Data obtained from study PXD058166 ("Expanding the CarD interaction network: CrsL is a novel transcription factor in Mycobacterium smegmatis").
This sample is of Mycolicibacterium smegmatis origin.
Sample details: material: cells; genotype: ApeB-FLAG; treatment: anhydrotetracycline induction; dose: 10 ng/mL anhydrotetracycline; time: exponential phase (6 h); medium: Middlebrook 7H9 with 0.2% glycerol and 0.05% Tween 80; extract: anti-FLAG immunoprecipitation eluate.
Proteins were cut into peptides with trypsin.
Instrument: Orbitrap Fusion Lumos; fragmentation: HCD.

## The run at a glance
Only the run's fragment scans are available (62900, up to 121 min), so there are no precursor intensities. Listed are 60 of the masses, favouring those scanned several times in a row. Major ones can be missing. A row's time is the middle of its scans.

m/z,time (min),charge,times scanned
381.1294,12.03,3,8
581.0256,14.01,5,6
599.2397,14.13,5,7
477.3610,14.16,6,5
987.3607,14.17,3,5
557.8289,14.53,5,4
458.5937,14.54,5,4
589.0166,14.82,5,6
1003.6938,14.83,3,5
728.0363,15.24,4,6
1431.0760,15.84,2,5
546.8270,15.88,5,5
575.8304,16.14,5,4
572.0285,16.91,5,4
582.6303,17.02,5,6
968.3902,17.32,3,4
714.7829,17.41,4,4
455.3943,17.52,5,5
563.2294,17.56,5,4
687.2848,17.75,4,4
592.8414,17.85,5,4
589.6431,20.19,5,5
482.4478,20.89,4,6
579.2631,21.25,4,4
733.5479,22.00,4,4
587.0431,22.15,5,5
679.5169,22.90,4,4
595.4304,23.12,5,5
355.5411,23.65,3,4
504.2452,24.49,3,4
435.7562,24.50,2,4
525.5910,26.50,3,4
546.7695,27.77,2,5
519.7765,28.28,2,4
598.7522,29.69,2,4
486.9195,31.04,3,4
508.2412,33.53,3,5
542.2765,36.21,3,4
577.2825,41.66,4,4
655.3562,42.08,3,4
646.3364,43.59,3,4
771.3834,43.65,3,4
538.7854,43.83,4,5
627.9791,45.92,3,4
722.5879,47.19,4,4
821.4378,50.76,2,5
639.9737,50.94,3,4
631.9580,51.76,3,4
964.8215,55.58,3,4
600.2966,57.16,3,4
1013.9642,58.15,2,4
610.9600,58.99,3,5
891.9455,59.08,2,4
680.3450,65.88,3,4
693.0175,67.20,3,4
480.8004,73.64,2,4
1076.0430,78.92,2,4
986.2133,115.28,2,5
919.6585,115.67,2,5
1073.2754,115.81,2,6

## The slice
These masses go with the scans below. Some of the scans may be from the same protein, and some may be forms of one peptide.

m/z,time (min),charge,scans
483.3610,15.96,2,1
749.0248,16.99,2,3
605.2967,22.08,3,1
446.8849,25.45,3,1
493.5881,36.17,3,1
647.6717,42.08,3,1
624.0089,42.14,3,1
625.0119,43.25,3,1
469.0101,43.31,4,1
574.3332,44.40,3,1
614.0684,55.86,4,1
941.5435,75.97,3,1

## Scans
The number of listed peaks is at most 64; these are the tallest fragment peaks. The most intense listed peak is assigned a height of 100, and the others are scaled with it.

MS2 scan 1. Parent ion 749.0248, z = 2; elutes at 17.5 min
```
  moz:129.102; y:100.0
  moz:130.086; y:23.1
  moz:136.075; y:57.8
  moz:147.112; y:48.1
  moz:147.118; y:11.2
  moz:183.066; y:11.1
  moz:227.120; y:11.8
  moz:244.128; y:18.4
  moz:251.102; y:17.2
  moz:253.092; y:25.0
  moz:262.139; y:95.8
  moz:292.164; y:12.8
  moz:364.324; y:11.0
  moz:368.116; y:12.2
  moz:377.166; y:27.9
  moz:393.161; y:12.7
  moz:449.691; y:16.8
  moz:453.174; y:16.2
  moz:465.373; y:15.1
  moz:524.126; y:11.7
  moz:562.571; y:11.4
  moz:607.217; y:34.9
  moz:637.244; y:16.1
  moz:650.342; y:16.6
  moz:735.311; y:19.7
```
Proposed peptide: unassigned

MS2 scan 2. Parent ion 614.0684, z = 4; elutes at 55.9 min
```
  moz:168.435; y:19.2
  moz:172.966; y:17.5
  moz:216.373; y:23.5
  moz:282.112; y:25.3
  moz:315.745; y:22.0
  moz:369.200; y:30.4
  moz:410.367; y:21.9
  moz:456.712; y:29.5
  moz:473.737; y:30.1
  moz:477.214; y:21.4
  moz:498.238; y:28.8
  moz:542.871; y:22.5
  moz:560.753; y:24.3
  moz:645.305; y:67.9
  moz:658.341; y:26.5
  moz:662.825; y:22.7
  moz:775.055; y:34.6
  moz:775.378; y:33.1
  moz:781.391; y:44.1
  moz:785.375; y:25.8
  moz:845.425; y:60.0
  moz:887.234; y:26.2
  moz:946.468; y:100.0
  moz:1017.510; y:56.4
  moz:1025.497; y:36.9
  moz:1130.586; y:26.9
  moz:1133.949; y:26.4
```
Proposed peptide: LGGSSSHQSALLANLATSLFEHGR (confidence 90%)
Ion assignments:
```
  moz:168.435; y:19.2; ion:?
  moz:172.966; y:17.5; ion:?
  moz:216.373; y:23.5; ion:?
  moz:282.112; y:25.3; ion:?
  moz:315.745; y:22.0; ion:?
  moz:369.200; y:30.4; ion:y3
  moz:410.367; y:21.9; ion:?
  moz:456.712; y:29.5; ion:b10^2+
  moz:473.737; y:30.1; ion:y8^2+
  moz:477.214; y:21.4; ion:?
  moz:498.238; y:28.8; ion:y4
  moz:542.871; y:22.5; ion:?
  moz:560.753; y:24.3; ion:?
  moz:645.305; y:67.9; ion:y5
  moz:658.341; y:26.5; ion:y12^2+
  moz:662.825; y:22.7; ion:?
  moz:775.055; y:34.6; ion:?
  moz:775.378; y:33.1; ion:?
  moz:781.391; y:44.1; ion:?
  moz:785.375; y:25.8; ion:?
  moz:845.425; y:60.0; ion:y7
  moz:887.234; y:26.2; ion:?
  moz:946.468; y:100.0; ion:y8
  moz:1017.510; y:56.4; ion:y9
  moz:1025.497; y:36.9; ion:b11
  moz:1130.586; y:26.9; ion:y10
  moz:1133.949; y:26.4; ion:?
```

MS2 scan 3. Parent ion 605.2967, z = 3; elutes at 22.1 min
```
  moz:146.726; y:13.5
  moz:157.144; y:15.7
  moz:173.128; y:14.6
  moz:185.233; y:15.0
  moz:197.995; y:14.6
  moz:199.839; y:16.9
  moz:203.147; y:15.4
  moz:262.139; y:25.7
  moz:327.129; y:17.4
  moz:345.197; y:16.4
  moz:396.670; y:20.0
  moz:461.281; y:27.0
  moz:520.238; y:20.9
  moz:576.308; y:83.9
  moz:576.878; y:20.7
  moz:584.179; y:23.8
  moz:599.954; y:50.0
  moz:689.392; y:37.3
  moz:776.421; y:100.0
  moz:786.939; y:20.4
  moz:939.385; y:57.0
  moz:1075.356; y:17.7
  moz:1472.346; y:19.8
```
Proposed peptide: KGDTFTC(cam)EVSIDGTKR (confidence 90%)
Ion assignments:
```
  moz:146.726; y:13.5; ion:?
  moz:157.144; y:15.7; ion:?
  moz:173.128; y:14.6; ion:?
  moz:185.233; y:15.0; ion:?
  moz:197.995; y:14.6; ion:?
  moz:199.839; y:16.9; ion:?
  moz:203.147; y:15.4; ion:?
  moz:262.139; y:25.7; ion:?
  moz:327.129; y:17.4; ion:?
  moz:345.197; y:16.4; ion:y6^2+
  moz:396.670; y:20.0; ion:b7-H2O^2+
  moz:461.281; y:27.0; ion:y4
  moz:520.238; y:20.9; ion:?
  moz:576.308; y:83.9; ion:y5
  moz:576.878; y:20.7; ion:?
  moz:584.179; y:23.8; ion:?
  moz:599.954; y:50.0; ion:?
  moz:689.392; y:37.3; ion:y6
  moz:776.421; y:100.0; ion:y7
  moz:786.939; y:20.4; ion:?
  moz:939.385; y:57.0; ion:b8
  moz:1075.356; y:17.7; ion:?
  moz:1472.346; y:19.8; ion:?
```

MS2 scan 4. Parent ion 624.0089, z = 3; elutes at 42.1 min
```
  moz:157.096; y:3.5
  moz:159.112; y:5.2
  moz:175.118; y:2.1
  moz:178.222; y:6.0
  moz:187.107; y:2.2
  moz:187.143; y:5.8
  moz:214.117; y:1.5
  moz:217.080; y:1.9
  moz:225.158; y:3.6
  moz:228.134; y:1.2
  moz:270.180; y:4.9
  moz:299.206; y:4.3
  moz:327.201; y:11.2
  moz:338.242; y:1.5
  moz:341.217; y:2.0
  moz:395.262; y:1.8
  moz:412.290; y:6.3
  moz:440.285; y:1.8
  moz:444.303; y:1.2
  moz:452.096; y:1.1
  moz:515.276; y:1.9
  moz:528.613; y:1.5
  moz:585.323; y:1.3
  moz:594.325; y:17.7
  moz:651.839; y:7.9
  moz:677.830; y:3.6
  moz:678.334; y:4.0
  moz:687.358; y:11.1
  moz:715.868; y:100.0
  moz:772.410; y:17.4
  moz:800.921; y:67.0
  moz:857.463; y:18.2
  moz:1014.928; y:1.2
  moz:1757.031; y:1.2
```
Proposed peptide: GVLGIGADTAQATAAELRR (confidence 99%)
Ion assignments:
```
  moz:157.096; y:3.5; ion:b2
  moz:159.112; y:5.2; ion:?
  moz:175.118; y:2.1; ion:y1
  moz:178.222; y:6.0; ion:?
  moz:187.107; y:2.2; ion:?
  moz:187.143; y:5.8; ion:?
  moz:214.117; y:1.5; ion:?
  moz:217.080; y:1.9; ion:DT internal
  moz:225.158; y:3.6; ion:?
  moz:228.134; y:1.2; ion:GIG internal
  moz:270.180; y:4.9; ion:b3
  moz:299.206; y:4.3; ion:a4
  moz:327.201; y:11.2; ion:b4
  moz:338.242; y:1.5; ion:?
  moz:341.217; y:2.0; ion:LGIG internal
  moz:395.262; y:1.8; ion:?
  moz:412.290; y:6.3; ion:a5
  moz:440.285; y:1.8; ion:b5
  moz:444.303; y:1.2; ion:y3
  moz:452.096; y:1.1; ion:?
  moz:515.276; y:1.9; ion:?
  moz:528.613; y:1.5; ion:?
  moz:585.323; y:1.3; ion:y11-H2O^2+
  moz:594.325; y:17.7; ion:y11^2+
  moz:651.839; y:7.9; ion:y12^2+
  moz:677.830; y:3.6; ion:?
  moz:678.334; y:4.0; ion:?
  moz:687.358; y:11.1; ion:y13^2+
  moz:715.868; y:100.0; ion:y14^2+
  moz:772.410; y:17.4; ion:y15^2+
  moz:800.921; y:67.0; ion:y16^2+
  moz:857.463; y:18.2; ion:y17^2+
  moz:1014.928; y:1.2; ion:?
  moz:1757.031; y:1.2; ion:?
```

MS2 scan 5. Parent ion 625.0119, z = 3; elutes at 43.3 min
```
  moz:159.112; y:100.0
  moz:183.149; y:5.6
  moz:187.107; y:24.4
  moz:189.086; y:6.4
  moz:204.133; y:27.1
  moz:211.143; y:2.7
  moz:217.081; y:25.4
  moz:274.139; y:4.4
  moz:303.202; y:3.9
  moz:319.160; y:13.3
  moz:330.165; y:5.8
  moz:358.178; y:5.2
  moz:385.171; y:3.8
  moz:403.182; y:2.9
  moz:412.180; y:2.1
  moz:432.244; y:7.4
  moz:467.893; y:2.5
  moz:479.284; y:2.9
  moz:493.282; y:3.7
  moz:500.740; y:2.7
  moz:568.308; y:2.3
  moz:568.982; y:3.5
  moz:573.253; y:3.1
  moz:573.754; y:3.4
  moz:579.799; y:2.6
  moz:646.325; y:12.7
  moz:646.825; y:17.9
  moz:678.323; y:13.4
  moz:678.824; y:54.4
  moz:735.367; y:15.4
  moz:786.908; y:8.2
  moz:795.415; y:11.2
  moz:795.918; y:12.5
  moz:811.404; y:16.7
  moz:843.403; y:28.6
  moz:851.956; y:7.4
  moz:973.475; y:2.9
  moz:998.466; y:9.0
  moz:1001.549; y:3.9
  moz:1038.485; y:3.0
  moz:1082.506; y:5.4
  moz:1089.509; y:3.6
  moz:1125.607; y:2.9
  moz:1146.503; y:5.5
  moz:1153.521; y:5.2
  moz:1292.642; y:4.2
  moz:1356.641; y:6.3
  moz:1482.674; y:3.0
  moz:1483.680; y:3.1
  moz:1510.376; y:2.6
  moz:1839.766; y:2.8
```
Proposed peptide: GLINTVHHLVEVEEVGK (confidence 90%)
Ion assignments:
```
  moz:159.112; y:100.0; ion:?
  moz:183.149; y:5.6; ion:?
  moz:187.107; y:24.4; ion:y2-NH3
  moz:189.086; y:6.4; ion:?
  moz:204.133; y:27.1; ion:y2
  moz:211.143; y:2.7; ion:?
  moz:217.081; y:25.4; ion:?
  moz:274.139; y:4.4; ion:?
  moz:303.202; y:3.9; ion:y3
  moz:319.160; y:13.3; ion:?
  moz:330.165; y:5.8; ion:?
  moz:358.178; y:5.2; ion:?
  moz:385.171; y:3.8; ion:?
  moz:403.182; y:2.9; ion:?
  moz:412.180; y:2.1; ion:?
  moz:432.244; y:7.4; ion:y4
  moz:467.893; y:2.5; ion:?
  moz:479.284; y:2.9; ion:?
  moz:493.282; y:3.7; ion:b9^2+
  moz:500.740; y:2.7; ion:?
  moz:568.308; y:2.3; ion:y15^3+
  moz:568.982; y:3.5; ion:?
  moz:573.253; y:3.1; ion:?
  moz:573.754; y:3.4; ion:?
  moz:579.799; y:2.6; ion:?
  moz:646.325; y:12.7; ion:?
  moz:646.825; y:17.9; ion:?
  moz:678.323; y:13.4; ion:?
  moz:678.824; y:54.4; ion:?
  moz:735.367; y:15.4; ion:?
  moz:786.908; y:8.2; ion:y14-NH3^2+
  moz:795.415; y:11.2; ion:y14^2+
  moz:795.918; y:12.5; ion:y14^2+ M+1
  moz:811.404; y:16.7; ion:?
  moz:843.403; y:28.6; ion:?
  moz:851.956; y:7.4; ion:y15^2+
  moz:973.475; y:2.9; ion:?
  moz:998.466; y:9.0; ion:?
  moz:1001.549; y:3.9; ion:y9
  moz:1038.485; y:3.0; ion:?
  moz:1082.506; y:5.4; ion:?
  moz:1089.509; y:3.6; ion:?
  moz:1125.607; y:2.9; ion:?
  moz:1146.503; y:5.5; ion:?
  moz:1153.521; y:5.2; ion:?
  moz:1292.642; y:4.2; ion:?
  moz:1356.641; y:6.3; ion:?
  moz:1482.674; y:3.0; ion:?
  moz:1483.680; y:3.1; ion:?
  moz:1510.376; y:2.6; ion:?
  moz:1839.766; y:2.8; ion:?
```

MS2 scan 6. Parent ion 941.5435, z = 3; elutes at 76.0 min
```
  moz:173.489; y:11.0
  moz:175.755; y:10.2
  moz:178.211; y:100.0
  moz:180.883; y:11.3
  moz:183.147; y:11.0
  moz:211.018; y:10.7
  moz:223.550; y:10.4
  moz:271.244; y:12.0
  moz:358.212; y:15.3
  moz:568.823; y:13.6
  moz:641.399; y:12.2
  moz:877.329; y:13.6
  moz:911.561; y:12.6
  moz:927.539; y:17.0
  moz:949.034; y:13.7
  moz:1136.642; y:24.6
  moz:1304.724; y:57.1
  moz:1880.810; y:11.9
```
Proposed peptide: VPIFIAVGEPIAPTLPAPELTALLHSR (confidence 60%)
Ion assignments:
```
  moz:173.489; y:11.0; ion:?
  moz:175.755; y:10.2; ion:?
  moz:178.211; y:100.0; ion:?
  moz:180.883; y:11.3; ion:?
  moz:183.147; y:11.0; ion:?
  moz:211.018; y:10.7; ion:?
  moz:223.550; y:10.4; ion:?
  moz:271.244; y:12.0; ion:?
  moz:358.212; y:15.3; ion:PIF internal
  moz:568.823; y:13.6; ion:y10^2+
  moz:641.399; y:12.2; ion:b6
  moz:877.329; y:13.6; ion:?
  moz:911.561; y:12.6; ion:?
  moz:927.539; y:17.0; ion:?
  moz:949.034; y:13.7; ion:?
  moz:1136.642; y:24.6; ion:y10
  moz:1304.724; y:57.1; ion:y12
  moz:1880.810; y:11.9; ion:?
```

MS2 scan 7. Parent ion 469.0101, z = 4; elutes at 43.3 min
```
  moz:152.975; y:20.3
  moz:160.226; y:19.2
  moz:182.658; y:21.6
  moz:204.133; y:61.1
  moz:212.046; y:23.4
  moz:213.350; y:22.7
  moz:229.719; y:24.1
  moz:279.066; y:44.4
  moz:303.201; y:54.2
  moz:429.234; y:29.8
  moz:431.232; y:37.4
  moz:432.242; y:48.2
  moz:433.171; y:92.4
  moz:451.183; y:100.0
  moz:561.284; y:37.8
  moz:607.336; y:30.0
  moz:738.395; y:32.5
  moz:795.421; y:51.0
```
The same neutral mass as scan 5, at another charge and at about the same time. Recurring here: scan 5's y2, y3, y4 and y14^2+.
Proposed peptide: GLINTVHHLVEVEEVGK (confidence 90%)
Ion assignments:
```
  moz:152.975; y:20.3; ion:?
  moz:160.226; y:19.2; ion:?
  moz:182.658; y:21.6; ion:?
  moz:204.133; y:61.1; ion:y2
  moz:212.046; y:23.4; ion:?
  moz:213.350; y:22.7; ion:?
  moz:229.719; y:24.1; ion:?
  moz:279.066; y:44.4; ion:?
  moz:303.201; y:54.2; ion:y3
  moz:429.234; y:29.8; ion:?
  moz:431.232; y:37.4; ion:?
  moz:432.242; y:48.2; ion:y4
  moz:433.171; y:92.4; ion:?
  moz:451.183; y:100.0; ion:?
  moz:561.284; y:37.8; ion:y5
  moz:607.336; y:30.0; ion:b11^2+
  moz:738.395; y:32.5; ion:y13^2+
  moz:795.421; y:51.0; ion:y14^2+
```

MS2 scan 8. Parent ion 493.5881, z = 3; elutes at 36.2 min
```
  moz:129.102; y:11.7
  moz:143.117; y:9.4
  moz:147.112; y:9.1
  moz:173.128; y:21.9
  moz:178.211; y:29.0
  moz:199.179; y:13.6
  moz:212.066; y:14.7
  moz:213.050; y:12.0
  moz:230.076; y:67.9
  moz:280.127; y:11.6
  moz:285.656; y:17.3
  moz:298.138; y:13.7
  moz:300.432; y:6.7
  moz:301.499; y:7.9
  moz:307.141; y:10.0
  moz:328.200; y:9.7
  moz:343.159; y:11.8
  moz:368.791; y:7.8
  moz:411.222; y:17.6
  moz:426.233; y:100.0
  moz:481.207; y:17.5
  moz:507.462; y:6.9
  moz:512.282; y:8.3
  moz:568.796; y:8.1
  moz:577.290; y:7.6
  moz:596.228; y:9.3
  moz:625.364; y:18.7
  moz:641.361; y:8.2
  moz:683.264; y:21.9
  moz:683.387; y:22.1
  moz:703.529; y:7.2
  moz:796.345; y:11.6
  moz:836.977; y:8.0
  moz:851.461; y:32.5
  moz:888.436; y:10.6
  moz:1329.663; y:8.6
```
Proposed peptide: DNLLGDPEIHVEK (confidence 99%)
Ion assignments:
```
  moz:129.102; y:11.7; ion:y1-H2O
  moz:143.117; y:9.4; ion:?
  moz:147.112; y:9.1; ion:y1
  moz:173.128; y:21.9; ion:?
  moz:178.211; y:29.0; ion:?
  moz:199.179; y:13.6; ion:?
  moz:212.066; y:14.7; ion:b2-H2O
  moz:213.050; y:12.0; ion:b2-NH3
  moz:230.076; y:67.9; ion:b2
  moz:280.127; y:11.6; ion:?
  moz:285.656; y:17.3; ion:?
  moz:298.138; y:13.7; ion:?
  moz:300.432; y:6.7; ion:?
  moz:301.499; y:7.9; ion:?
  moz:307.141; y:10.0; ion:?
  moz:328.200; y:9.7; ion:?
  moz:343.159; y:11.8; ion:b3
  moz:368.791; y:7.8; ion:?
  moz:411.222; y:17.6; ion:?
  moz:426.233; y:100.0; ion:y7^2+
  moz:481.207; y:17.5; ion:?
  moz:507.462; y:6.9; ion:?
  moz:512.282; y:8.3; ion:y4
  moz:568.796; y:8.1; ion:y10^2+
  moz:577.290; y:7.6; ion:?
  moz:596.228; y:9.3; ion:?
  moz:625.364; y:18.7; ion:y5
  moz:641.361; y:8.2; ion:?
  moz:683.264; y:21.9; ion:?
  moz:683.387; y:22.1; ion:?
  moz:703.529; y:7.2; ion:?
  moz:796.345; y:11.6; ion:?
  moz:836.977; y:8.0; ion:?
  moz:851.461; y:32.5; ion:y7
  moz:888.436; y:10.6; ion:?
  moz:1329.663; y:8.6; ion:?
```

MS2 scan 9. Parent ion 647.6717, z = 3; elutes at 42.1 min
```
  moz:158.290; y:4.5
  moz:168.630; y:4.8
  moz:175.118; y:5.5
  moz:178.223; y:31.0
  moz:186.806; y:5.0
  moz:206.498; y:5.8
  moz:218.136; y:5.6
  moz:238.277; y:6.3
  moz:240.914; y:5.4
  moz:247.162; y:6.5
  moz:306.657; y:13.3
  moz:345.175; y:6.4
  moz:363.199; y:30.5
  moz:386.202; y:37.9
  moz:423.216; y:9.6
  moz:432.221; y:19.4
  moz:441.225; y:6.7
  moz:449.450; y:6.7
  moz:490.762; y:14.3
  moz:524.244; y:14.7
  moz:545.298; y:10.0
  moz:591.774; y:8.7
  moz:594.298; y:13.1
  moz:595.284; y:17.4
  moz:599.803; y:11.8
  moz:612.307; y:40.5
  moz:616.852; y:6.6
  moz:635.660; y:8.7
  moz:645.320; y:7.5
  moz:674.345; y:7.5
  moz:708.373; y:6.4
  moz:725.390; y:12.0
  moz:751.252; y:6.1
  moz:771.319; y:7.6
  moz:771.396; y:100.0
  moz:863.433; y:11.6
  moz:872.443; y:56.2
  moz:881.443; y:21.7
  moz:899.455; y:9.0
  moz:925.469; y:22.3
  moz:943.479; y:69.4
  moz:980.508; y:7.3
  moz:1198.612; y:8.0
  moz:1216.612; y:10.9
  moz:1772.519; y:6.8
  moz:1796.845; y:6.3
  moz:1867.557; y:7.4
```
Proposed peptide: QGLGNAAISSVATPEQLER (confidence 98%)
Ion assignments:
```
  moz:158.290; y:4.5; ion:?
  moz:168.630; y:4.8; ion:?
  moz:175.118; y:5.5; ion:y1
  moz:178.223; y:31.0; ion:?
  moz:186.806; y:5.0; ion:?
  moz:206.498; y:5.8; ion:?
  moz:218.136; y:5.6; ion:?
  moz:238.277; y:6.3; ion:?
  moz:240.914; y:5.4; ion:?
  moz:247.162; y:6.5; ion:?
  moz:306.657; y:13.3; ion:?
  moz:345.175; y:6.4; ion:SSVA internal
  moz:363.199; y:30.5; ion:?
  moz:386.202; y:37.9; ion:y6^2+
  moz:423.216; y:9.6; ion:?
  moz:432.221; y:19.4; ion:?
  moz:441.225; y:6.7; ion:?
  moz:449.450; y:6.7; ion:?
  moz:490.762; y:14.3; ion:?
  moz:524.244; y:14.7; ion:b6-NH3
  moz:545.298; y:10.0; ion:y4
  moz:591.774; y:8.7; ion:?
  moz:594.298; y:13.1; ion:b7-H2O
  moz:595.284; y:17.4; ion:b7-NH3
  moz:599.803; y:11.8; ion:y11-H2O^2+
  moz:612.307; y:40.5; ion:b7
  moz:616.852; y:6.6; ion:?
  moz:635.660; y:8.7; ion:?
  moz:645.320; y:7.5; ion:?
  moz:674.345; y:7.5; ion:y5
  moz:708.373; y:6.4; ion:?
  moz:725.390; y:12.0; ion:b8
  moz:751.252; y:6.1; ion:?
  moz:771.319; y:7.6; ion:?
  moz:771.396; y:100.0; ion:y6
  moz:863.433; y:11.6; ion:?
  moz:872.443; y:56.2; ion:y7
  moz:881.443; y:21.7; ion:b10-H2O
  moz:899.455; y:9.0; ion:b10
  moz:925.469; y:22.3; ion:y8-H2O
  moz:943.479; y:69.4; ion:y8
  moz:980.508; y:7.3; ion:b11-H2O
  moz:1198.612; y:8.0; ion:?
  moz:1216.612; y:10.9; ion:y11
  moz:1772.519; y:6.8; ion:?
  moz:1796.845; y:6.3; ion:?
  moz:1867.557; y:7.4; ion:?
```

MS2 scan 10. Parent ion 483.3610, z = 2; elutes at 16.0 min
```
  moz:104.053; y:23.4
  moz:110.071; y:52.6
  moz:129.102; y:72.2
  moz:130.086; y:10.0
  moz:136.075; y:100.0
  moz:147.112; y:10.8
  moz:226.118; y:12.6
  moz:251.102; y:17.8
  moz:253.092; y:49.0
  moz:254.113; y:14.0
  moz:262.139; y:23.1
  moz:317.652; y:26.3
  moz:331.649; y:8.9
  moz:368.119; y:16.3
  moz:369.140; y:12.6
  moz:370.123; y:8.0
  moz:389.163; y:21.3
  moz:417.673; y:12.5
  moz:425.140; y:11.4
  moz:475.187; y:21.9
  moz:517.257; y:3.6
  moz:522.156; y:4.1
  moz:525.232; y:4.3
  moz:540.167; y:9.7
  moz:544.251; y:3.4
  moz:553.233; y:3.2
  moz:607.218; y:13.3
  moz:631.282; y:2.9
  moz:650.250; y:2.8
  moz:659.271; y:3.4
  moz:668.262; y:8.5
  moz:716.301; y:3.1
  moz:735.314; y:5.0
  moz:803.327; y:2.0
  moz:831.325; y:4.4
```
Proposed peptide: no peptide assigned

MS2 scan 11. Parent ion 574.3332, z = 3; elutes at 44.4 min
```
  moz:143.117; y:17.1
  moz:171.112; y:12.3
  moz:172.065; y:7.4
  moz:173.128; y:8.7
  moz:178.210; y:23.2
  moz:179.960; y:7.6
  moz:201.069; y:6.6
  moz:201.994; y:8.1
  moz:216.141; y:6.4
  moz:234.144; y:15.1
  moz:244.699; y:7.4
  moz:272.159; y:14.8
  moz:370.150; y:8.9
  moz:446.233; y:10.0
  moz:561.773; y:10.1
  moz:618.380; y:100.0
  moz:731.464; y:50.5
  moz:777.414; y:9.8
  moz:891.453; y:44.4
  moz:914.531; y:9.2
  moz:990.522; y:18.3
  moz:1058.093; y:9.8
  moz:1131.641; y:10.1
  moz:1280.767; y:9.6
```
Proposed peptide: AVTKYDVNVIGITLSK (confidence 90%)
Ion assignments:
```
  moz:143.117; y:17.1; ion:a2
  moz:171.112; y:12.3; ion:b2
  moz:172.065; y:7.4; ion:?
  moz:173.128; y:8.7; ion:?
  moz:178.210; y:23.2; ion:?
  moz:179.960; y:7.6; ion:?
  moz:201.069; y:6.6; ion:?
  moz:201.994; y:8.1; ion:?
  moz:216.141; y:6.4; ion:?
  moz:234.144; y:15.1; ion:y2
  moz:244.699; y:7.4; ion:?
  moz:272.159; y:14.8; ion:b3
  moz:370.150; y:8.9; ion:?
  moz:446.233; y:10.0; ion:b8^2+
  moz:561.773; y:10.1; ion:?
  moz:618.380; y:100.0; ion:y6
  moz:731.464; y:50.5; ion:y7
  moz:777.414; y:9.8; ion:b7
  moz:891.453; y:44.4; ion:b8
  moz:914.531; y:9.2; ion:?
  moz:990.522; y:18.3; ion:b9
  moz:1058.093; y:9.8; ion:?
  moz:1131.641; y:10.1; ion:?
  moz:1280.767; y:9.6; ion:?
```

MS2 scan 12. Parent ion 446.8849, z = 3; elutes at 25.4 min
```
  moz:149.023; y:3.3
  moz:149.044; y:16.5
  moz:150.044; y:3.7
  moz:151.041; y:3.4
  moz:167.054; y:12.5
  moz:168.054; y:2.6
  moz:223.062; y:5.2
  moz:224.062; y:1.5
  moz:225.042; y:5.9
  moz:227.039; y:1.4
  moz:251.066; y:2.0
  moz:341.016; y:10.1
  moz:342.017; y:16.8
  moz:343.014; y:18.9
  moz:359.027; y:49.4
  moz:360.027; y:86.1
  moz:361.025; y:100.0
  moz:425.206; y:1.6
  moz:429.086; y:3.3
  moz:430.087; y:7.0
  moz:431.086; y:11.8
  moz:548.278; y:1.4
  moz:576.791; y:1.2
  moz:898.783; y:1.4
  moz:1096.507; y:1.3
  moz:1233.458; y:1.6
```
Proposed peptide: WGSM(ox)AMGASLRR (confidence 35%); alternatively WGSMAM(ox)GASLRR (confidence 25%)
Ion assignments under the best match:
```
  moz:149.023; y:3.3; ion:?
  moz:149.044; y:16.5; ion:?
  moz:150.044; y:3.7; ion:?
  moz:151.041; y:3.4; ion:?
  moz:167.054; y:12.5; ion:?
  moz:168.054; y:2.6; ion:?
  moz:223.062; y:5.2; ion:?
  moz:224.062; y:1.5; ion:?
  moz:225.042; y:5.9; ion:?
  moz:227.039; y:1.4; ion:?
  moz:251.066; y:2.0; ion:?
  moz:341.016; y:10.1; ion:?
  moz:342.017; y:16.8; ion:?
  moz:343.014; y:18.9; ion:?
  moz:359.027; y:49.4; ion:?
  moz:360.027; y:86.1; ion:?
  moz:361.025; y:100.0; ion:?
  moz:425.206; y:1.6; ion:?
  moz:429.086; y:3.3; ion:?
  moz:430.087; y:7.0; ion:?
  moz:431.086; y:11.8; ion:?
  moz:548.278; y:1.4; ion:y10^2+
  moz:576.791; y:1.2; ion:y11^2+
  moz:898.783; y:1.4; ion:?
  moz:1096.507; y:1.3; ion:?
  moz:1233.458; y:1.6; ion:?
```

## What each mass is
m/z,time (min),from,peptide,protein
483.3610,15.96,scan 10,unassigned,-
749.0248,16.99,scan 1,unassigned,-
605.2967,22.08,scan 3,KGDTFTC(cam)EVSIDGTKR,DUF4333 domain-containing protein (A0QZ37)
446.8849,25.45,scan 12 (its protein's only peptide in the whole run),WGSM(ox)AMGASLRR (only a guess),"Anaerobic dehydrogenase, typically (A0QUK1), if the peptide is right (rests on one peptide)"
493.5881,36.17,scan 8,DNLLGDPEIHVEK,fadE23
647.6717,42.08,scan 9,QGLGNAAISSVATPEQLER,fadE23
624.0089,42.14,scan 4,GVLGIGADTAQATAAELRR,cwsA
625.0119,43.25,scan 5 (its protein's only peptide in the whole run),GLINTVHHLVEVEEVGK,rpmD (rests on one peptide)
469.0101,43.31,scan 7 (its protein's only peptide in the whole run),GLINTVHHLVEVEEVGK,rpmD (rests on one peptide)
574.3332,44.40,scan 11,AVTKYDVNVIGITLSK,Methoxy mycolic acid synthase 1 (A0QQX8)
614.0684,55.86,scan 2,LGGSSSHQSALLANLATSLFEHGR,rplQ
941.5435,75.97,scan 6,VPIFIAVGEPIAPTLPAPELTALLHSR (uncertain),"Acyltransferase family protein (A0R634), if the peptide is right"

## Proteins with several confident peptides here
- Scans 8 and 9: 2 peptides of Acyl-CoA dehydrogenase (fadE23, I7G5N6). These scans cover residues 109-127 and 235-247 of its 406 residues.